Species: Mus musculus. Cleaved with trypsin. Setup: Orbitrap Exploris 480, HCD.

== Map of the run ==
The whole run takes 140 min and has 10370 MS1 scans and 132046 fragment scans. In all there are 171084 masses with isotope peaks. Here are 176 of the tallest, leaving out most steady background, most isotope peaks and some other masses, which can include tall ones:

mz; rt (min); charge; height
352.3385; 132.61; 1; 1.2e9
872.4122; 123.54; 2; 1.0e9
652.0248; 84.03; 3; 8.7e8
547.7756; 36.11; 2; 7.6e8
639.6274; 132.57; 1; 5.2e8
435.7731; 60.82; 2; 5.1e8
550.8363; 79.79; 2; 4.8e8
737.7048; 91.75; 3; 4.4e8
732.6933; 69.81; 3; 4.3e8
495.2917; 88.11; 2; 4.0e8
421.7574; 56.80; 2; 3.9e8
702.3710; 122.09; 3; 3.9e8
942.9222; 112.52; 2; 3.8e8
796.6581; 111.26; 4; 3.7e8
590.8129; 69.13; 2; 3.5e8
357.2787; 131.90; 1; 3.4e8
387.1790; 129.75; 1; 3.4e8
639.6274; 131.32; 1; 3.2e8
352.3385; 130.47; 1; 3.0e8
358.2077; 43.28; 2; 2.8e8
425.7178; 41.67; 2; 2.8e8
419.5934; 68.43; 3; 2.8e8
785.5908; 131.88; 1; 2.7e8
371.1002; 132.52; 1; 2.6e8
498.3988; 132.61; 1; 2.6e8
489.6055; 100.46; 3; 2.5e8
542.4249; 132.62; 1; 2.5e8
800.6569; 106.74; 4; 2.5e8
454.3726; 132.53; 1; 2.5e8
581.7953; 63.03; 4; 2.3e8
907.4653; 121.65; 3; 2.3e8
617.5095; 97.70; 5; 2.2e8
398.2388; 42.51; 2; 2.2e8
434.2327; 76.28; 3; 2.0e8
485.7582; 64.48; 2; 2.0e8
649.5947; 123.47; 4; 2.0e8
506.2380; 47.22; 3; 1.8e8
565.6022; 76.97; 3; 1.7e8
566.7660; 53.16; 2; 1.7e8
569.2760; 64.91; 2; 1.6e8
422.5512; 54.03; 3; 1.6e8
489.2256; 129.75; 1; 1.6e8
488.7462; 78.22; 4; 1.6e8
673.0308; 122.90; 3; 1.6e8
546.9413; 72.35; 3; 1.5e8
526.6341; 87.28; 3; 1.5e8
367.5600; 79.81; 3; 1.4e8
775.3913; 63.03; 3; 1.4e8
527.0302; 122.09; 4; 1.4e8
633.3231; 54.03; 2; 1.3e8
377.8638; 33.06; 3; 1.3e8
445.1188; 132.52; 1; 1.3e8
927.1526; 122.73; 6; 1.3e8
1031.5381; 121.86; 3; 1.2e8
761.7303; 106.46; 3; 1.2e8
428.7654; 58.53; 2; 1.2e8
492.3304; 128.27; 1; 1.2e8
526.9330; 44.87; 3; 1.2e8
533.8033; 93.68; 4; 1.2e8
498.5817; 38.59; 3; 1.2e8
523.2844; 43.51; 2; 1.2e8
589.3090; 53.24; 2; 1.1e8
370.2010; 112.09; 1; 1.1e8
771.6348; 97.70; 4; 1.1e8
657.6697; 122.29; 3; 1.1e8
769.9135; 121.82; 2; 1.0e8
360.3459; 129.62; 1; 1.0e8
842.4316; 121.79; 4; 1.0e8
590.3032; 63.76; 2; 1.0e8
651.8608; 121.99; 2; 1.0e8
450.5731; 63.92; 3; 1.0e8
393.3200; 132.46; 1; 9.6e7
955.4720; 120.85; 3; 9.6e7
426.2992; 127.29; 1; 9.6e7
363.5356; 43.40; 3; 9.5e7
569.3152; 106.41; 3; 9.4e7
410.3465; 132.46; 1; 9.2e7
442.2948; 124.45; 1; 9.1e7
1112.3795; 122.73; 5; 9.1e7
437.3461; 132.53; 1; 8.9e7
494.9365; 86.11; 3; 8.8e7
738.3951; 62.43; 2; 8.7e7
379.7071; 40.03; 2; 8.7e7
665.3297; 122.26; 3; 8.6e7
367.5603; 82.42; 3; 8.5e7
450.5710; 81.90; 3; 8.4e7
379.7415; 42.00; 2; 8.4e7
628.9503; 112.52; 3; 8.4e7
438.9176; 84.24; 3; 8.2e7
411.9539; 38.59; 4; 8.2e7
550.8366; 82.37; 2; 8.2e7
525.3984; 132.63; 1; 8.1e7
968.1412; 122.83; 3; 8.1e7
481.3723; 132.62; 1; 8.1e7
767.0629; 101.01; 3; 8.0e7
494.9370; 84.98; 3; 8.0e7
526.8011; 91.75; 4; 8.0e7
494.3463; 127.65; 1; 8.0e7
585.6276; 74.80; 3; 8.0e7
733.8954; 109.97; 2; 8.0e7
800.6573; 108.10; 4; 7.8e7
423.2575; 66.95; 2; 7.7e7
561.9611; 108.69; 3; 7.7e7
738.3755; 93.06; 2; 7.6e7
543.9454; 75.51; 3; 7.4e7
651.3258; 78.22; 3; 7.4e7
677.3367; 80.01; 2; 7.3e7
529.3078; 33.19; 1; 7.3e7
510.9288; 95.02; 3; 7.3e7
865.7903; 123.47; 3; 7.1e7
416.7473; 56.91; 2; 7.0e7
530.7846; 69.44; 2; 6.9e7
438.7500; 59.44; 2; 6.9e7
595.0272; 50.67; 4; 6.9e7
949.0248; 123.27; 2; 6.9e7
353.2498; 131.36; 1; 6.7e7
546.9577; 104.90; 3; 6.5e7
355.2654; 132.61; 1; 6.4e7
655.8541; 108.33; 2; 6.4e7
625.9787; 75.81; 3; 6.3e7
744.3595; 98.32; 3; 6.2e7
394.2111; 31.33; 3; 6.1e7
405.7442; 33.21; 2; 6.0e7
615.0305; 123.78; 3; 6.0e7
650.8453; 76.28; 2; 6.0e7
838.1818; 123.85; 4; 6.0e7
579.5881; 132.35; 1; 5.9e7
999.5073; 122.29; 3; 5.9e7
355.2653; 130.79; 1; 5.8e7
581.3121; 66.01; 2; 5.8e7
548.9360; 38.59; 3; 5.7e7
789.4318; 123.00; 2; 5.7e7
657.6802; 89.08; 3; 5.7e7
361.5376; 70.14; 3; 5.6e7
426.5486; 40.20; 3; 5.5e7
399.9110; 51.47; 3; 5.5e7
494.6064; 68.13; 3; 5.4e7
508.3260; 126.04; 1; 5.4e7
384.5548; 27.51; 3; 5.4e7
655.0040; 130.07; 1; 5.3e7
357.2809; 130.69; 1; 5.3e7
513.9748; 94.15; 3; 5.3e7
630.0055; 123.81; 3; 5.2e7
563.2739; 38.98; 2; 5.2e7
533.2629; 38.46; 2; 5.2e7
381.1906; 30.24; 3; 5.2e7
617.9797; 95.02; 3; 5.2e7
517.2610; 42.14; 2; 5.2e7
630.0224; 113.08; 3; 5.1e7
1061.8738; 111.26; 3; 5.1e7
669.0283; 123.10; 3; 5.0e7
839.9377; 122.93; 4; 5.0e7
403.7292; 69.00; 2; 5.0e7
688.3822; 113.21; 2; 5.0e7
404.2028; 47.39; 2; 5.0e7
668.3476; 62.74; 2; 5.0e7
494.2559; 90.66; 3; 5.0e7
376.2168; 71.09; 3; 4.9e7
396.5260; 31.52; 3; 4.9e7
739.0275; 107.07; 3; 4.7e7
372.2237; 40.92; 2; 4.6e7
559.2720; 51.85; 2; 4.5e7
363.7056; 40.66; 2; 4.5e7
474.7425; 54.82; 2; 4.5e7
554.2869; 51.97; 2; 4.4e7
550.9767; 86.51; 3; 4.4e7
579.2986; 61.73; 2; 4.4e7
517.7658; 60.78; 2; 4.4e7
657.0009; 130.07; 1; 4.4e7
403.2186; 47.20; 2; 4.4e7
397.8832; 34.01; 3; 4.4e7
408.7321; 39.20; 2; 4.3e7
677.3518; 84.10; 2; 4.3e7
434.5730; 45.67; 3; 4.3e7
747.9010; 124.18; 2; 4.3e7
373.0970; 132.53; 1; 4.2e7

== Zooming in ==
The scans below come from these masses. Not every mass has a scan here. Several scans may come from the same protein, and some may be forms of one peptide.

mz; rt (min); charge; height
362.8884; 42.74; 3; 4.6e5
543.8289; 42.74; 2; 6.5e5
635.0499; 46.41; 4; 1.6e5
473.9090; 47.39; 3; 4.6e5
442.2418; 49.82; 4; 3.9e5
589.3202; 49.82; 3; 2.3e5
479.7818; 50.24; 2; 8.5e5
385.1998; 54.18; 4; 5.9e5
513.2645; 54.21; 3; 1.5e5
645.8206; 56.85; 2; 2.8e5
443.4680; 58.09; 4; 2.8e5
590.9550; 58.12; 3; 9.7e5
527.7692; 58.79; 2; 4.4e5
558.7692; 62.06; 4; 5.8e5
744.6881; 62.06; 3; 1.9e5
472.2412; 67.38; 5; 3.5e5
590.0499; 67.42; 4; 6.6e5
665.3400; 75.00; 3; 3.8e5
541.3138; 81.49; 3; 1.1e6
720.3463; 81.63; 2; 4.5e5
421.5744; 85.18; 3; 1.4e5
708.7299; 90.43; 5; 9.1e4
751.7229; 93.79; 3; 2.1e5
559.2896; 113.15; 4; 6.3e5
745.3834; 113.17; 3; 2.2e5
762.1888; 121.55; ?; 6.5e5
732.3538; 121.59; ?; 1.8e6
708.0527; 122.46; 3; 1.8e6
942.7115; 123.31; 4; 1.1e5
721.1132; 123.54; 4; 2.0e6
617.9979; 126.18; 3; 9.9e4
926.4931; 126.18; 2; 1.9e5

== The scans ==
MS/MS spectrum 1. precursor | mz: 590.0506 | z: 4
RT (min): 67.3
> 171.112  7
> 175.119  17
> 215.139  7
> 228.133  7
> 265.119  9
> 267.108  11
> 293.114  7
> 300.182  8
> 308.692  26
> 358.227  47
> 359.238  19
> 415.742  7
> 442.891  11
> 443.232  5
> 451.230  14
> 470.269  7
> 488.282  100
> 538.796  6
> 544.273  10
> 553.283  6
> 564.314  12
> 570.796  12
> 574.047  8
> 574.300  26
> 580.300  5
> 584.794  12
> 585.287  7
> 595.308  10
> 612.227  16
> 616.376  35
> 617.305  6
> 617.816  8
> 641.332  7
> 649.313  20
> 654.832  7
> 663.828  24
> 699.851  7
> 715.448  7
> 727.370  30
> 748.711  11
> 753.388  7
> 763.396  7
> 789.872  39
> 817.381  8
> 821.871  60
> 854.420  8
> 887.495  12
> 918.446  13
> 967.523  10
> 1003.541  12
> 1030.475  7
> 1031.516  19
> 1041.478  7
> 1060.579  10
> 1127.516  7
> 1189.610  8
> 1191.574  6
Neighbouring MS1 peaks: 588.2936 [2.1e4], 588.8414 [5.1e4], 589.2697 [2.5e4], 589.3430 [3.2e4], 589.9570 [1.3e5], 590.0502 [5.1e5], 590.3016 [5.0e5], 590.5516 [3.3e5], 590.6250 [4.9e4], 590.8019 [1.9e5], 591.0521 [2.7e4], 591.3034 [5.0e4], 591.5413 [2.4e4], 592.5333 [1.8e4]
Fragment matches: 175.12 [y1], 359.24 [y3], 488.28 [y4], 616.38 [y5], 308.69 [y5++], 715.45 [y6], 358.23 [y6++], 415.74 [y7++], 1060.58 [y9], 1189.61 [y10], 595.31 [y10++], 663.83 [y11++], 442.89 [y11+++], 748.71 [y19+++], 171.11 [b2], 817.38 [b7], 918.45 [b8], 1031.52 [b9], 584.79 [b10++], 649.31 [b11++], 699.85 [b12++], 821.87 [b14++], 470.27 [y4-H2O], 300.18 [y5-NH3++], 654.83 [y11-H2O++], 753.39 [b7-CH4SO], 967.52 [b9-CH4SO], 574.05 [p-CH4SO++++], 215.14 [int TL], 267.11 [int HE]
Putative peptide: LGLM(+15.99)RDDTLHETEDVKEAIR
Confidence: 0.99
Other possibilities: none
From: Cytochrome b-c1 complex subunit 7 (Uqcrb, Q9D855)
Likely also present: KTEQGPPSSEYIFER, 3+, precursor 589.96. Ions: 451.23 [y3], 544.27 [b5], 564.31 [y4], 1041.48 [b10]

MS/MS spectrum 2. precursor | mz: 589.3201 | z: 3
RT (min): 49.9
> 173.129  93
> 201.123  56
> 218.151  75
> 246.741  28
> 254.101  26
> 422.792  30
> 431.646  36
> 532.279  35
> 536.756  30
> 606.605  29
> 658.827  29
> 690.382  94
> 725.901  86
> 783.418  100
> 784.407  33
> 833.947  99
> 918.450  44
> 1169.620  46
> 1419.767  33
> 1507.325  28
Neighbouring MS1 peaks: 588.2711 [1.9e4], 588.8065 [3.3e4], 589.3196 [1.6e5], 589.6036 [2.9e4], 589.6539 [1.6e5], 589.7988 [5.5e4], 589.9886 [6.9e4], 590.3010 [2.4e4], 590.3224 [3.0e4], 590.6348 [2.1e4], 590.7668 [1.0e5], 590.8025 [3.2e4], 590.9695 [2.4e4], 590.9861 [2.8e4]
Fragment matches: 218.15 [y2], 1169.62 [y10], 690.38 [y12++], 725.90 [y13++], 783.42 [y14++], 833.95 [y15++], 201.12 [b2], 918.45 [b9-H2O], 173.13 [a2]
Putative peptide: VTDAPIHTTRDELVAK
Confidence: 0.90
Other possibilities: none
From: CDKN2A-interacting protein (Cdkn2aip, Q8BI72)

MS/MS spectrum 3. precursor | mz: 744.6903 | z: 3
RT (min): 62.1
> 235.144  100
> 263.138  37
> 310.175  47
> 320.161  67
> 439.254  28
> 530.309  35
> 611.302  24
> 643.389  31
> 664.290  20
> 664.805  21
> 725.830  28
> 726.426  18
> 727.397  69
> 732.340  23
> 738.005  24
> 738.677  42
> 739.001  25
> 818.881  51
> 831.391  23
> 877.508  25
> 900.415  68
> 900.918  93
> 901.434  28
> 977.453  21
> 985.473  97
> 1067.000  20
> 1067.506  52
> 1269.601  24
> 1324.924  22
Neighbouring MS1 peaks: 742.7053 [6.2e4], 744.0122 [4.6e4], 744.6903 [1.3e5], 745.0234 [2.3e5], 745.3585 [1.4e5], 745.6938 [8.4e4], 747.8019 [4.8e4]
Fragment matches: 310.18 [y2], 611.30 [y5], 725.83 [y12++], 818.88 [y14++], 900.42 [y15++], 985.47 [y17++], 1067.00 [y18++], 263.14 [b2], 320.16 [b3], 1067.51 [b10-NH3], 235.14 [a2], 738.68 [p-H2O+++], 900.92 [y15++ 13C]
Putative peptide: VYGLYSVTNSREHDTAEYK
Confidence: 0.90
Other possibilities: none
From: Tyrosine-protein phosphatase non-receptor type 6 (Ptpn6, P29351)

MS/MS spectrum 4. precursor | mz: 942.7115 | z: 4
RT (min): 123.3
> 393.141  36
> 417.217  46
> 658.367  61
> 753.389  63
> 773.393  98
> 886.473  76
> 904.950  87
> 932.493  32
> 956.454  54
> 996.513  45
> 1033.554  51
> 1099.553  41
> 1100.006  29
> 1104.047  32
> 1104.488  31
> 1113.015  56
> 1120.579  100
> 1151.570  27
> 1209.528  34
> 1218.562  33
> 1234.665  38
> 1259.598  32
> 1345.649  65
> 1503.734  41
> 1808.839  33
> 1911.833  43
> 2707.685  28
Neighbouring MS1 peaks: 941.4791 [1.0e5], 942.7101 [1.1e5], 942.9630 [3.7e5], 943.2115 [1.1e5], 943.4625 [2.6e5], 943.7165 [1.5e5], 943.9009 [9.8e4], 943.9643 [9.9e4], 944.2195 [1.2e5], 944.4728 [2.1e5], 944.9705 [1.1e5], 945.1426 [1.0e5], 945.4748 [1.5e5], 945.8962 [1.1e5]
Fragment matches: 417.22 [y3], 658.37 [y5], 773.39 [y6], 886.47 [y7], 1033.55 [y8], 1120.58 [y9], 1503.73 [b11], 956.45 [b15++], 1113.02 [b18++], 1218.56 [b21++], 1104.49 [b18-NH3++], 1259.60 [b22-NH3++]
Putative peptide: EIWHYQYLSWPDHGVPSEPGGVLSFLDQINQR
Confidence: 0.90
Other possibilities: none
From: Tyrosine-protein phosphatase non-receptor type 6 (Ptpn6, P29351)

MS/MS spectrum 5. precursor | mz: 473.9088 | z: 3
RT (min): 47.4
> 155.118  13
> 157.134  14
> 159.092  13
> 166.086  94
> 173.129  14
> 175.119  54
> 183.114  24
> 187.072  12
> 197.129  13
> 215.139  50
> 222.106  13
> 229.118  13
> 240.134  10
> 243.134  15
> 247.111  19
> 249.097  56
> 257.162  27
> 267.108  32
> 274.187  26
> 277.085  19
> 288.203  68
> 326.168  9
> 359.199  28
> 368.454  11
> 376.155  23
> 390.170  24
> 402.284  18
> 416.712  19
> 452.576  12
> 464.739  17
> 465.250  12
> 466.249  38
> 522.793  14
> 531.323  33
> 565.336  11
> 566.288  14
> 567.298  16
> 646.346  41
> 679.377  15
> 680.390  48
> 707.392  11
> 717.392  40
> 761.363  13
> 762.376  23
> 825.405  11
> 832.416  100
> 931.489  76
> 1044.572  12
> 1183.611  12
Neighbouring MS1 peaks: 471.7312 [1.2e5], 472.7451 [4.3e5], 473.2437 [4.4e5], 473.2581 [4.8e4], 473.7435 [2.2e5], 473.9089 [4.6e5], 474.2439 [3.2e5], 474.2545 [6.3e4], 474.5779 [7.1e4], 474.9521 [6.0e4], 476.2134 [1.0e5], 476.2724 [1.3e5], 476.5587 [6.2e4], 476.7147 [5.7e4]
Fragment matches: 175.12 [y1], 274.19 [y2], 402.28 [y3], 531.32 [y4], 646.35 [y5], 717.39 [y6], 359.20 [y6++], 832.42 [y7], 416.71 [y7++], 931.49 [y8], 466.25 [y8++], 1044.57 [y9], 522.79 [y9++], 247.11 [b2], 376.16 [b3], 257.16 [y2-NH3], 183.11 [b2-CH4SO], 825.41 [b8-CH4SO], 452.58 [p-CH4SO+++], 187.07 [int DA], 215.14 [int EI-CO], 243.13 [int EI], 277.09 [int M(+15.99)E], 390.17 [int M(+15.99)EI]
Putative peptide: VM(+15.99)EIVDADEKVR
Confidence: 0.99
Other possibilities: none
From: FACT complex subunit SPT16 (Supt16h, Q920B9)

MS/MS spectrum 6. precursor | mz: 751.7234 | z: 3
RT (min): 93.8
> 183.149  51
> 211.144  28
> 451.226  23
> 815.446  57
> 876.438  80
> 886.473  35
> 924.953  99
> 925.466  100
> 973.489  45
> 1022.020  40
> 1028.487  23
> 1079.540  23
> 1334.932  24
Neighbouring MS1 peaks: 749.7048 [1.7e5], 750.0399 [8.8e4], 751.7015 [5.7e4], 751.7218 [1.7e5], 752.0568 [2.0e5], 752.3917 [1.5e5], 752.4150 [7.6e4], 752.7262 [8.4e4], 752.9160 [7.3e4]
Fragment matches: 815.45 [y7], 886.47 [y8], 876.44 [y16++], 924.95 [y17++], 973.49 [y18++], 1022.02 [y19++], 211.14 [b2], 183.15 [a2]
Putative peptide: LPPPPPPGHYGAWAAQELQAR
Confidence: 0.90
Other possibilities: none
From: Splicing factor 3B subunit 2 (Sf3b2, Q3UJB0)

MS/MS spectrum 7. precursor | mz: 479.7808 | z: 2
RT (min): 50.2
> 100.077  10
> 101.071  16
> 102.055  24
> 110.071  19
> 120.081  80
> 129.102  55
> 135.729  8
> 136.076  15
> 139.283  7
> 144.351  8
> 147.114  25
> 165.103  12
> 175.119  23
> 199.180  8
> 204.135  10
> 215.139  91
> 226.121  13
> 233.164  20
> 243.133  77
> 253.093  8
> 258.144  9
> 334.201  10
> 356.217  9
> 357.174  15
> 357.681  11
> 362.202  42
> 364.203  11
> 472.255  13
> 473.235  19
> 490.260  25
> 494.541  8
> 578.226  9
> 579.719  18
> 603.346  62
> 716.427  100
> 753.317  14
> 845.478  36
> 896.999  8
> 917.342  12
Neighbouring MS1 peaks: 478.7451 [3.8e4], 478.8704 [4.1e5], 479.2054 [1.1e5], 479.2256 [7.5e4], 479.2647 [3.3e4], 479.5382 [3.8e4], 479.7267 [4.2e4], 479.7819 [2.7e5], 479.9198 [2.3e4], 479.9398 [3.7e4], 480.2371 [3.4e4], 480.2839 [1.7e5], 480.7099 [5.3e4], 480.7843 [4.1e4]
Fragment matches: 147.11 [y1], 362.20 [y3], 490.26 [y4], 603.35 [y5], 716.43 [y6], 845.48 [y7], 243.13 [b2], 356.22 [b3], 129.10 [y1-H2O], 258.14 [y2-NH3], 472.26 [y4-H2O], 473.24 [y4-NH3], 215.14 [a2], 101.07 [immonium Q], 102.06 [immonium E]
Putative peptide: LEIIQSQK
Confidence: 0.99
Other possibilities: none
From: Tyrosine-protein phosphatase non-receptor type 6 (Ptpn6, P29351)

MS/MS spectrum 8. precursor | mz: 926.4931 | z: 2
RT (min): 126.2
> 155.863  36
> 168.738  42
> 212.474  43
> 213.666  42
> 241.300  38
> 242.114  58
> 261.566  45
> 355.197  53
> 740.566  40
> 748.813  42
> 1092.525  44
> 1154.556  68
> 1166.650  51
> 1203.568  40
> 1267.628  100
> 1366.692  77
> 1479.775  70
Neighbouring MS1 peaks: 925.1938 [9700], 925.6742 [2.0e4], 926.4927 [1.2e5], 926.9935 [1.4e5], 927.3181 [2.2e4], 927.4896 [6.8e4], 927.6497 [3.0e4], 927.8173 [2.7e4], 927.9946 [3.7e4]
Fragment matches: 1154.56 [y10], 1267.63 [y11], 1366.69 [y12], 1479.78 [y13], 242.11 [b3-H2O], 355.20 [b4-H2O]
Putative peptide: TGTIIVIDMLMESISTK
Confidence: 0.90
Other possibilities: none
From: Tyrosine-protein phosphatase non-receptor type 6 (Ptpn6, P29351)

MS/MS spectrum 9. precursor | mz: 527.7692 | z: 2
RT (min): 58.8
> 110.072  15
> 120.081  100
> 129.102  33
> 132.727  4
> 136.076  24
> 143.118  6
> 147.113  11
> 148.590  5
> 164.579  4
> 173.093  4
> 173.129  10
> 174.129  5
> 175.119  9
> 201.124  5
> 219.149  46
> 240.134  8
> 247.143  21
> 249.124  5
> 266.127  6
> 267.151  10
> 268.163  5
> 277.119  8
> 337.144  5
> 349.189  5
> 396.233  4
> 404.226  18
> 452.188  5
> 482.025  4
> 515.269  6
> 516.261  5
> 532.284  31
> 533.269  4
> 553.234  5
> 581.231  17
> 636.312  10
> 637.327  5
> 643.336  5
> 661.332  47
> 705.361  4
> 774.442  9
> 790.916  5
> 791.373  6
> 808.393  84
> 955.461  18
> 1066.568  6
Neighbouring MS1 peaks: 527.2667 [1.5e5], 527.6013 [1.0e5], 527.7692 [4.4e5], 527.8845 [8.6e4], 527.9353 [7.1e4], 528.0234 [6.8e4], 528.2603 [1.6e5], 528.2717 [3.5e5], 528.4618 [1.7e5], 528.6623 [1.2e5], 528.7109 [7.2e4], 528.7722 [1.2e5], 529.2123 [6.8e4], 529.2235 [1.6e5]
Fragment matches: 175.12 [y1], 404.23 [y4], 532.28 [y5], 661.33 [y6], 808.39 [y7], 955.46 [y8], 247.14 [b2], 791.37 [y7-NH3], 219.15 [a2], 173.09 [int AT], 249.12 [int FE-CO], 277.12 [int FE], 120.08 [immonium F]
Putative peptide: VFFEQGATR
Confidence: 0.99
Other possibilities: none
From: Ceruloplasmin (Cp, Q61147)

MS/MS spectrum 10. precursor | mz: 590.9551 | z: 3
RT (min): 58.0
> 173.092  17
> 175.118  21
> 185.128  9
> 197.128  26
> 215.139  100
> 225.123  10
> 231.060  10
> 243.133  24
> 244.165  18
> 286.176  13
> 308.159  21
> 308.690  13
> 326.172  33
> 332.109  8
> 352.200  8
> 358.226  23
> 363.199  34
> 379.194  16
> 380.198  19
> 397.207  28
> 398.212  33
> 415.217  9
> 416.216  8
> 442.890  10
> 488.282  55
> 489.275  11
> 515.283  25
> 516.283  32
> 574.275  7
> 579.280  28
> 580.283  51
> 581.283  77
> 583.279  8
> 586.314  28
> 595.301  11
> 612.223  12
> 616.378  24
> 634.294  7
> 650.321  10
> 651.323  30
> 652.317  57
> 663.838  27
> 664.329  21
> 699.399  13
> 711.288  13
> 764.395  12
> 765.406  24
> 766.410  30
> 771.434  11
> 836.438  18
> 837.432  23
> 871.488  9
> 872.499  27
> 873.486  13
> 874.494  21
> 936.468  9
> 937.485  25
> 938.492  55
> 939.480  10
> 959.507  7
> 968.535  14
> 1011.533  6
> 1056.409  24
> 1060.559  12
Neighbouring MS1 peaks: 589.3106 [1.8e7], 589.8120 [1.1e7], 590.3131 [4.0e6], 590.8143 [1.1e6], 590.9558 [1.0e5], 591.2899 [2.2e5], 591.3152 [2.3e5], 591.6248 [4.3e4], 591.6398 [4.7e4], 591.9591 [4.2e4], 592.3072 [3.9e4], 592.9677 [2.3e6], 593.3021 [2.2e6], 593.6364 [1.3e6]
Relative to scan 1, the neutral mass is about 586.33 Da lighter. Shared peaks include scan 1's y1, y4, y5, y5++, y6++, y9, y10++ and y11++. Shifted by that mass: that scan's b8 to 332.11 (b3 here).
Fragment matches: 175.12 [y1], 488.28 [y4], 616.38 [y5], 308.69 [y5++], 358.23 [y6++], 959.51 [y8], 1060.56 [y9], 595.30 [y10++], 663.84 [y11++], 231.06 [b2], 332.11 [b3], 711.29 [b6], 1056.41 [b9]
Putative peptide: DDTLHETEDVKEAIR
Confidence: 0.99
Other possibilities: none
From: Cytochrome b-c1 complex subunit 7 (Uqcrb, Q9D855)

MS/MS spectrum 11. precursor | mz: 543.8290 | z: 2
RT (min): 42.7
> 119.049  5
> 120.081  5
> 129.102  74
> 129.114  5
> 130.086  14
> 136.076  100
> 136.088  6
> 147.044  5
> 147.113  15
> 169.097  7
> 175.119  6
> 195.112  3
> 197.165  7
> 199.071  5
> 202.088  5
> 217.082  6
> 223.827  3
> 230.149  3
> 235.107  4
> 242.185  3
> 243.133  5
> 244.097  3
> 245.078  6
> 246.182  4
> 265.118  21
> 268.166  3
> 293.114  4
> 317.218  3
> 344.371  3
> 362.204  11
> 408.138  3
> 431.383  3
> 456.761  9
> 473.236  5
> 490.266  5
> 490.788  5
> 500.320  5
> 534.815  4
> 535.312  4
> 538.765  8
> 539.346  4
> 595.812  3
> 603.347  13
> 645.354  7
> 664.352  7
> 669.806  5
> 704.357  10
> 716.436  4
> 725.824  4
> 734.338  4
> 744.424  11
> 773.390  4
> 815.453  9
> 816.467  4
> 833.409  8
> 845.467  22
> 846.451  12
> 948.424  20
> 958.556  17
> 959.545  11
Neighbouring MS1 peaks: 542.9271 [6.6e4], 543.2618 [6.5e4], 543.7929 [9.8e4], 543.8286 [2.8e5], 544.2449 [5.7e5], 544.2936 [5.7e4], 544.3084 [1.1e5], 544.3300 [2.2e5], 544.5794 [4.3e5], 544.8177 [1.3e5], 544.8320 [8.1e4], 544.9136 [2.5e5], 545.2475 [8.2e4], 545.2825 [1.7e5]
Relative to scan 7, this peptide measures about 128.10 Da heavier. Shared peaks include that scan's y1, y3, y4, y5, y6 and y7.
Fragment matches: 147.11 [y1], 362.20 [y3], 490.27 [y4], 603.35 [y5], 716.44 [y6], 845.47 [y7], 958.56 [y8], 242.19 [b2], 129.10 [y1-H2O], 130.09 [y1-NH3], 473.24 [y4-NH3], 534.82 [p-H2O++], 535.31 [p-NH3++]
Putative peptide: KLEIIQSQK
Confidence: 0.99
Other possibilities: none
From: Tyrosine-protein phosphatase non-receptor type 6 (Ptpn6, P29351)

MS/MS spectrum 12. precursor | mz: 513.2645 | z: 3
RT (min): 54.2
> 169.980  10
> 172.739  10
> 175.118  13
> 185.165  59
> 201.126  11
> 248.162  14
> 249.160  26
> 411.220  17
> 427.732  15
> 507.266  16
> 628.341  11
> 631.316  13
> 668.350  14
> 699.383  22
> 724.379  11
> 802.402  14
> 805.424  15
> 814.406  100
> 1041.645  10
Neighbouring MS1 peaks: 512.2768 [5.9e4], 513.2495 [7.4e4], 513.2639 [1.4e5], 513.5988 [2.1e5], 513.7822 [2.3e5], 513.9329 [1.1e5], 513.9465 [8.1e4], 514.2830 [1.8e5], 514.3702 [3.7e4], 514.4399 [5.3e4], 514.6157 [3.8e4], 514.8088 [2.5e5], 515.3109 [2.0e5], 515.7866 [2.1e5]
Fragment matches: 248.16 [y2], 411.22 [y3], 668.35 [y6], 805.42 [y7], 507.27 [y9++], 631.32 [y11++], 249.16 [a2]
Putative peptide: IYTFHAHGVTYTK
Confidence: 0.99
Other possibilities: none
From: Ceruloplasmin (Cp, Q61147)

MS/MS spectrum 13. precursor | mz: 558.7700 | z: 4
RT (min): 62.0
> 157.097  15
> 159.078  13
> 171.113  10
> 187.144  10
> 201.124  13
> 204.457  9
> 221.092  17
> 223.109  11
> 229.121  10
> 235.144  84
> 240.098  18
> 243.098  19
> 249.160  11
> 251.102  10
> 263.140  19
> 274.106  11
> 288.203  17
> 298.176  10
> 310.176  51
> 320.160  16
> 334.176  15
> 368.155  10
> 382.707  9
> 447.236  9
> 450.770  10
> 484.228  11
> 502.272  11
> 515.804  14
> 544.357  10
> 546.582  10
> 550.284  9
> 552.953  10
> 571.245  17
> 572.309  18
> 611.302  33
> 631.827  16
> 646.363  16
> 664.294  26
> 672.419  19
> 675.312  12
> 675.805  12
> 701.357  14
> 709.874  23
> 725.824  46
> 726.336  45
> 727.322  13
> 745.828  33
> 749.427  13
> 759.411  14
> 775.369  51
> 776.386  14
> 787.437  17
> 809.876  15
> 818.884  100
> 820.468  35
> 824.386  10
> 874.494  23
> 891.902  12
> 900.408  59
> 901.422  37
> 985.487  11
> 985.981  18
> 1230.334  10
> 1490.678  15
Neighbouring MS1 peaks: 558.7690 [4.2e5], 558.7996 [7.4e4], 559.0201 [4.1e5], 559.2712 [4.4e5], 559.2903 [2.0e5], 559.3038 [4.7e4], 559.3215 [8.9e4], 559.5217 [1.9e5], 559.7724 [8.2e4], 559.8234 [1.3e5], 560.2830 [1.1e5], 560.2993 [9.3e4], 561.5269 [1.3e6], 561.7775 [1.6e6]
Same neutral mass as scan 3, at another charge and at about the same time. The peaks in common include scan 3's b2, b3, y2, y5, y12++, y14++ and y15++.
Fragment matches: 310.18 [y2], 611.30 [y5], 726.34 [y6], 675.31 [y11++], 725.82 [y12++], 484.23 [y12+++], 775.37 [y13++], 818.88 [y14++], 900.41 [y15++], 263.14 [b2], 320.16 [b3], 809.88 [y14-H2O++], 891.90 [y15-NH3++], 235.14 [a2], 171.11 [int GL], 201.12 [int VT], 221.09 [int YG], 223.11 [int YS-CO], 251.10 [int YS], 334.18 [int YGL]
Putative peptide: VYGLYSVTNSREHDTAEYK
Confidence: 0.99
Other possibilities: none
From: Tyrosine-protein phosphatase non-receptor type 6 (Ptpn6, P29351)

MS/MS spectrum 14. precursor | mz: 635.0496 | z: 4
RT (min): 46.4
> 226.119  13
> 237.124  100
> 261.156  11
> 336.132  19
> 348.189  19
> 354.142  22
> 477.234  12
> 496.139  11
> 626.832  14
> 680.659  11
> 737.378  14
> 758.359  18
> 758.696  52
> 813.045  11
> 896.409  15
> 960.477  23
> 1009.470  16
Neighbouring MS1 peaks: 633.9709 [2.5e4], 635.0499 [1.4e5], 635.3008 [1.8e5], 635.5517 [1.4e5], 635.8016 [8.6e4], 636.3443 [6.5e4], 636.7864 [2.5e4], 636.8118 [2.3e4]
Fragment matches: 261.16 [y2], 348.19 [y3], 477.23 [y4], 737.38 [y6], 960.48 [y16++], 758.36 [y19+++], 237.12 [a2], 336.13 [int SEH-H2O], 354.14 [int SEH]
Putative peptide: TYSEHPEKVNKDNEEFLESNK
Confidence: 0.90
Other possibilities: none
From: Ceruloplasmin (Cp, Q61147)

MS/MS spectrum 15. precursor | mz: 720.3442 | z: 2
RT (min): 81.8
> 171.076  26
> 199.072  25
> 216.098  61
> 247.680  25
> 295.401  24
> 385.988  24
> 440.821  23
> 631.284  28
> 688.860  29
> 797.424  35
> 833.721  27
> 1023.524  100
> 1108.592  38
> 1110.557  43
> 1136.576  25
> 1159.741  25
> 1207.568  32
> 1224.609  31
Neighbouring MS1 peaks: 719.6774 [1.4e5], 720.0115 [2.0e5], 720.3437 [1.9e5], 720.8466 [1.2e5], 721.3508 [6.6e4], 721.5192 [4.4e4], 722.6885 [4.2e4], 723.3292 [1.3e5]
Fragment matches: 797.42 [y6], 1023.52 [y8], 1110.56 [y9], 1224.61 [y10], 216.10 [b2], 1207.57 [y10-NH3], 199.07 [b2-NH3]
Putative peptide: NTNSPEFEQVFK
Confidence: 0.90
Other possibilities: none
From: Coiled-coil and C2 domain-containing protein 1B (Cc2d1b, Q8BRN9)

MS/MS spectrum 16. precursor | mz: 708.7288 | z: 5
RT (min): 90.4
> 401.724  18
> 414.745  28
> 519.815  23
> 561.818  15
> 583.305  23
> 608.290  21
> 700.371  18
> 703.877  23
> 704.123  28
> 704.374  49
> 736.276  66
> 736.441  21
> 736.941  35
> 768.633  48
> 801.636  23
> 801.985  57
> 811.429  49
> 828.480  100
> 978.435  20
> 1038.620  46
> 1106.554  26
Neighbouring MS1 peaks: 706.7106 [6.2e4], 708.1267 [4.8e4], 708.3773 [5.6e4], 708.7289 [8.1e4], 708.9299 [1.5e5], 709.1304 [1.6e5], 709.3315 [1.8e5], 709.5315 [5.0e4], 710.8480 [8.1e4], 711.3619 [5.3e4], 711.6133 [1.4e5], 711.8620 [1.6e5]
Fragment matches: 828.48 [y7], 414.75 [y7++], 1038.62 [y9], 519.82 [y9++], 736.28 [b21+++], 768.63 [b22+++], 583.31 [int PDKIE]
Putative peptide: SHETDGGSAHGDEEDDGPHFEPVVPLPDKIEVK
Confidence: 0.60
Other possibilities: another sequence or form, 0.40
From: E3 SUMO-protein ligase RanBP2 (Ranbp2, Q9ERU9), if the peptide is right

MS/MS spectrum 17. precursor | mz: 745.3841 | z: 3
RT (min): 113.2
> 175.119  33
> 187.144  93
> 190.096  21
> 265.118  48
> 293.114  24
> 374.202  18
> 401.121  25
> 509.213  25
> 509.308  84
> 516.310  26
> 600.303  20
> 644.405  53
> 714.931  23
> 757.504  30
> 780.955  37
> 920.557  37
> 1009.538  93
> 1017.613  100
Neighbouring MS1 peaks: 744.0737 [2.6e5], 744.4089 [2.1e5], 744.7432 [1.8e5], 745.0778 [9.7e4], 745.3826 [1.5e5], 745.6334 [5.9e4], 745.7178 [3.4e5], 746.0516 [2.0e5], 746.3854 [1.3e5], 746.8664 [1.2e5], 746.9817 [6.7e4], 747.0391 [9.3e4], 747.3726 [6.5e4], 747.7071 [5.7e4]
Fragment matches: 175.12 [y1], 516.31 [y4], 644.41 [y5], 757.50 [y6], 920.56 [y7], 1017.61 [y8], 509.31 [y8++], 293.11 [b2], 265.12 [a2]
Putative peptide: YEEDKFYLEPYLKEVIR
Confidence: 0.90
Other possibilities: none
From: Cytochrome b-c1 complex subunit 7 (Uqcrb, Q9D855)

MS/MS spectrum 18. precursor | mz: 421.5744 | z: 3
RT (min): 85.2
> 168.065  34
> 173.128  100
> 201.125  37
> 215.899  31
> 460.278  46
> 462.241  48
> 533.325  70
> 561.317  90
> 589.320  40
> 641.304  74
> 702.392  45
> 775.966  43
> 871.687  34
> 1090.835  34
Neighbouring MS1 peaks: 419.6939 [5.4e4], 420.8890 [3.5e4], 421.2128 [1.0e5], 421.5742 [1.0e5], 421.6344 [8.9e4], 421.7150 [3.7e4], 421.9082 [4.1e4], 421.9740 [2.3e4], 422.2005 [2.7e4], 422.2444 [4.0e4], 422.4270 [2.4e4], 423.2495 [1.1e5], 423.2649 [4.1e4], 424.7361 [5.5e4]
Fragment matches: 460.28 [y4], 589.32 [y5], 702.39 [y6], 462.24 [b4], 561.32 [b5]
Putative peptide: RFGTVLEALEK
Confidence: 0.90
Other possibilities: none
From: Coiled-coil and C2 domain-containing protein 1B (Cc2d1b, Q8BRN9)

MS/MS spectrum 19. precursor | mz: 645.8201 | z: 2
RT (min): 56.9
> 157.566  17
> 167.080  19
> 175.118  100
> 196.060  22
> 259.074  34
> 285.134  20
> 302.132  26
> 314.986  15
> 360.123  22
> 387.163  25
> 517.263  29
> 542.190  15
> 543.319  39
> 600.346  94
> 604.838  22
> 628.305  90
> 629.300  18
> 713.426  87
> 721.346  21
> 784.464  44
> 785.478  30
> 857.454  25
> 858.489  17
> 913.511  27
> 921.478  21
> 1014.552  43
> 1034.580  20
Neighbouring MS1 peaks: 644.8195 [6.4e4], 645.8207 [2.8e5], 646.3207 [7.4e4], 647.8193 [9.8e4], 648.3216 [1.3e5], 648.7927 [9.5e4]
Fragment matches: 175.12 [y1], 543.32 [y5], 600.35 [y6], 713.43 [y7], 784.46 [y8], 913.51 [y9], 1014.55 [y10], 259.07 [b2-H2O], 360.12 [b3-H2O], 302.13 [int TEA]
Putative peptide: EM(+15.99)TEALGPGTIR
Confidence: 0.99
Other possibilities: none
From: Major vault protein (Mvp, Q9EQK5)

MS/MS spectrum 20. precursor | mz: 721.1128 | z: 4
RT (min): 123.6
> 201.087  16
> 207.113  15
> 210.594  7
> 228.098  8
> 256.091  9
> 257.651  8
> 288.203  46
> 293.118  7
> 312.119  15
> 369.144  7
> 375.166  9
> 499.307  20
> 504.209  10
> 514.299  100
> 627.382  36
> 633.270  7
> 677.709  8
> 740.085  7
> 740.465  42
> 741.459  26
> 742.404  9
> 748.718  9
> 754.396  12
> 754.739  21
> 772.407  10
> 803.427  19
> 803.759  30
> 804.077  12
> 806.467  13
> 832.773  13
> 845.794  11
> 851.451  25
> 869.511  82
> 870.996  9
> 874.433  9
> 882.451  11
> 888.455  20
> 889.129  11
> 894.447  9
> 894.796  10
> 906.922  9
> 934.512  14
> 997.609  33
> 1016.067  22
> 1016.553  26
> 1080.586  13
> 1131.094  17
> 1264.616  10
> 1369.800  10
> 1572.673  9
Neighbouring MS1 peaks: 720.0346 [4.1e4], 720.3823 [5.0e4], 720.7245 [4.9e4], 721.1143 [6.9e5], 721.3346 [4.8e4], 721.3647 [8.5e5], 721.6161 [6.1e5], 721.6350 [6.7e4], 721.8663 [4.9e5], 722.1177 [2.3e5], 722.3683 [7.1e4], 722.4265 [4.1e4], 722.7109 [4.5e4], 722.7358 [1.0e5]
Fragment matches: 288.20 [y2], 514.30 [y4], 257.65 [y4++], 627.38 [y5], 740.47 [y6], 869.51 [y7], 997.61 [y8], 499.31 [y8++], 934.51 [y15++], 1016.07 [y16++], 677.71 [y16+++], 1080.59 [y17++], 1131.09 [y18++], 754.40 [y18+++], 803.43 [y19+++], 851.45 [y21+++], 894.45 [y22+++], 201.09 [b2], 312.12 [b3-H2O], 369.14 [b4-H2O], 803.76 [y19+++ 13C]
Putative peptide: EAEGSFTEYEKEIEELKELLPEIR
Confidence: 0.99
Other possibilities: none
From: Nuclear autoantigenic sperm protein (Nasp, Q99MD9)

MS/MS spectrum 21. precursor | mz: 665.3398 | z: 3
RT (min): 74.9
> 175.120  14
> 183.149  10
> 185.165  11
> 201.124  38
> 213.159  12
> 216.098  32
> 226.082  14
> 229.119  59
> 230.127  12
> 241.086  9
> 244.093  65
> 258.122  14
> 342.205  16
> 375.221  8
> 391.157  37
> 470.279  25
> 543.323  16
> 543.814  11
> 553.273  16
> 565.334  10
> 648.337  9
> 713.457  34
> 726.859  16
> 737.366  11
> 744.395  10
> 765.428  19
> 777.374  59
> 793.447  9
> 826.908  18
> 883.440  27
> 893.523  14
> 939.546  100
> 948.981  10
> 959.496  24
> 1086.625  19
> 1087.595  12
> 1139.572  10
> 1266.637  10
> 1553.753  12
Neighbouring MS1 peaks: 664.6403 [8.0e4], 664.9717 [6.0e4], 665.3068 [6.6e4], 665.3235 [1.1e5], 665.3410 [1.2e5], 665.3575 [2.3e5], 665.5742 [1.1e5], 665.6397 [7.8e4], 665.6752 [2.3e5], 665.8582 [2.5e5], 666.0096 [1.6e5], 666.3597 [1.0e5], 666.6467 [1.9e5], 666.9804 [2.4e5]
Fragment matches: 175.12 [y1], 553.27 [y4], 765.43 [y6], 893.52 [y7], 1266.64 [y10], 726.86 [y12++], 1553.75 [y13], 777.37 [y13++], 826.91 [y14++], 883.44 [y15++], 229.12 [b2], 342.21 [b3], 648.34 [y5-H2O], 201.12 [a2]
Putative peptide: VELVTGEEDEKVLYSQR
Confidence: 0.99
Other possibilities: none
From: E3 SUMO-protein ligase RanBP2 (Ranbp2, Q9ERU9)

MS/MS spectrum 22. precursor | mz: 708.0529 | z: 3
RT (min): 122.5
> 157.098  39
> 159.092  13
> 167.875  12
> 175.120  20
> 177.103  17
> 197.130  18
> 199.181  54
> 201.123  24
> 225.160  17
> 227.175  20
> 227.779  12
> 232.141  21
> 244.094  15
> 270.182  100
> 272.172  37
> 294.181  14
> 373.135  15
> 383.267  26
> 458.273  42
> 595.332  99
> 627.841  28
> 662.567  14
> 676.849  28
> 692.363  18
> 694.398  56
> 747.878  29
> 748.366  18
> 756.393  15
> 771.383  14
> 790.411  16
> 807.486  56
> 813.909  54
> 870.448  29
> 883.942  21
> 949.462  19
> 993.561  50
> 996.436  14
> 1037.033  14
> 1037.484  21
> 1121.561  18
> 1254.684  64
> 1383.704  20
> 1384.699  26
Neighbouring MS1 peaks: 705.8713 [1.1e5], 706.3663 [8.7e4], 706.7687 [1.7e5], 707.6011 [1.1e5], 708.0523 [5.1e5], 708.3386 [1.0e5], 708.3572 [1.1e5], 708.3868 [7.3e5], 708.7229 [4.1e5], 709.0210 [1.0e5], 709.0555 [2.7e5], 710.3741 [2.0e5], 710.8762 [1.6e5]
Fragment matches: 175.12 [y1], 272.17 [y2], 458.27 [y4], 595.33 [y5], 694.40 [y6], 807.49 [y7], 993.56 [y8], 1254.68 [y11], 627.84 [y11++], 692.36 [y12++], 756.39 [y13++], 813.91 [y14++], 870.45 [y15++], 157.10 [b2], 270.18 [b3], 383.27 [b4], 747.88 [y13-NH3++], 197.13 [int VP], 199.18 [int LL-CO], 227.18 [int LL], 244.09 [int DQ], 373.14 [int DQE], 159.09 [immonium W]
Putative peptide: GVLLLDQEGGFWLVHSVPR
Confidence: 0.99
Other possibilities: none
From: Deoxyribonuclease-2-alpha (Dnase2, P56542)

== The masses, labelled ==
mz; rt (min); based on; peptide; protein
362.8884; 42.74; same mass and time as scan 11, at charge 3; KLEIIQSQK; Ptpn6
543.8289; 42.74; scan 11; KLEIIQSQK; Ptpn6
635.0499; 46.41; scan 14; TYSEHPEKVNKDNEEFLESNK; Cp
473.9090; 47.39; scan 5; VM(+15.99)EIVDADEKVR; Supt16h
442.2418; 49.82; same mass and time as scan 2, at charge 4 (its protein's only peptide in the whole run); VTDAPIHTTRDELVAK; Cdkn2aip (rests on one peptide)
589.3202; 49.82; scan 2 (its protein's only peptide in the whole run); VTDAPIHTTRDELVAK; Cdkn2aip (rests on one peptide)
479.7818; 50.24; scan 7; LEIIQSQK; Ptpn6
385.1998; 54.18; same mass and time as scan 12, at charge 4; IYTFHAHGVTYTK; Cp
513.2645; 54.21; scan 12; IYTFHAHGVTYTK; Cp
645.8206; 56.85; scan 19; EM(+15.99)TEALGPGTIR; Mvp
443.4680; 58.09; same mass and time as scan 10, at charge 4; DDTLHETEDVKEAIR; Uqcrb
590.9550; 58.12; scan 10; DDTLHETEDVKEAIR; Uqcrb
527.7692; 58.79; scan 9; VFFEQGATR; Cp
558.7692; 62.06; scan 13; VYGLYSVTNSREHDTAEYK; Ptpn6
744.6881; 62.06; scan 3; VYGLYSVTNSREHDTAEYK; Ptpn6
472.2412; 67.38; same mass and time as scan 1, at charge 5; LGLM(+15.99)RDDTLHETEDVKEAIR; Uqcrb
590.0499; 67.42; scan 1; LGLM(+15.99)RDDTLHETEDVKEAIR; Uqcrb
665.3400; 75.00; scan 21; VELVTGEEDEKVLYSQR; Ranbp2
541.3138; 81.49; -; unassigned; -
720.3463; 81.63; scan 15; NTNSPEFEQVFK; Cc2d1b
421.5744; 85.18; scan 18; RFGTVLEALEK; Cc2d1b
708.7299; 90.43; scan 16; SHETDGGSAHGDEEDDGPHFEPVVPLPDKIEVK (uncertain); Ranbp2, if the peptide is right
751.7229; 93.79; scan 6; LPPPPPPGHYGAWAAQELQAR; Sf3b2
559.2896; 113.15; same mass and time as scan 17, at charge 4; YEEDKFYLEPYLKEVIR; Uqcrb
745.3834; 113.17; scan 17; YEEDKFYLEPYLKEVIR; Uqcrb
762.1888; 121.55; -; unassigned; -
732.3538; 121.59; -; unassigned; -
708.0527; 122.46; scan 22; GVLLLDQEGGFWLVHSVPR; Dnase2
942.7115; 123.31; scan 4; EIWHYQYLSWPDHGVPSEPGGVLSFLDQINQR; Ptpn6
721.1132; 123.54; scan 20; EAEGSFTEYEKEIEELKELLPEIR; Nasp
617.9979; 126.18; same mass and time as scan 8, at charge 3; TGTIIVIDMLMESISTK; Ptpn6
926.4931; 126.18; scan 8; TGTIIVIDMLMESISTK; Ptpn6

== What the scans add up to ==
- Scans 1, 10 and 17: 3 peptides of Cytochrome b-c1 complex subunit 7 (Uqcrb, Q9D855). These scans cover residues 30-49 and 84-100 of its 111 residues.
- Scans 3, 4, 7, 8, 11 and 13: 5 peptides of Tyrosine-protein phosphatase non-receptor type 6 (Ptpn6, P29351). These scans cover residues 373-391, 408-439, 460-476 and 522-530 of its 595 residues.
- Scans 9, 12 and 14: 3 peptides of Ceruloplasmin (Cp, Q61147). These scans cover residues 116-128, 406-414 and 932-952 of its 1061 residues.
- Scans 15 and 18: 2 peptides of Coiled-coil and C2 domain-containing protein 1B (Cc2d1b, Q8BRN9). These scans cover residues 312-322 and 738-749 of its 848 residues.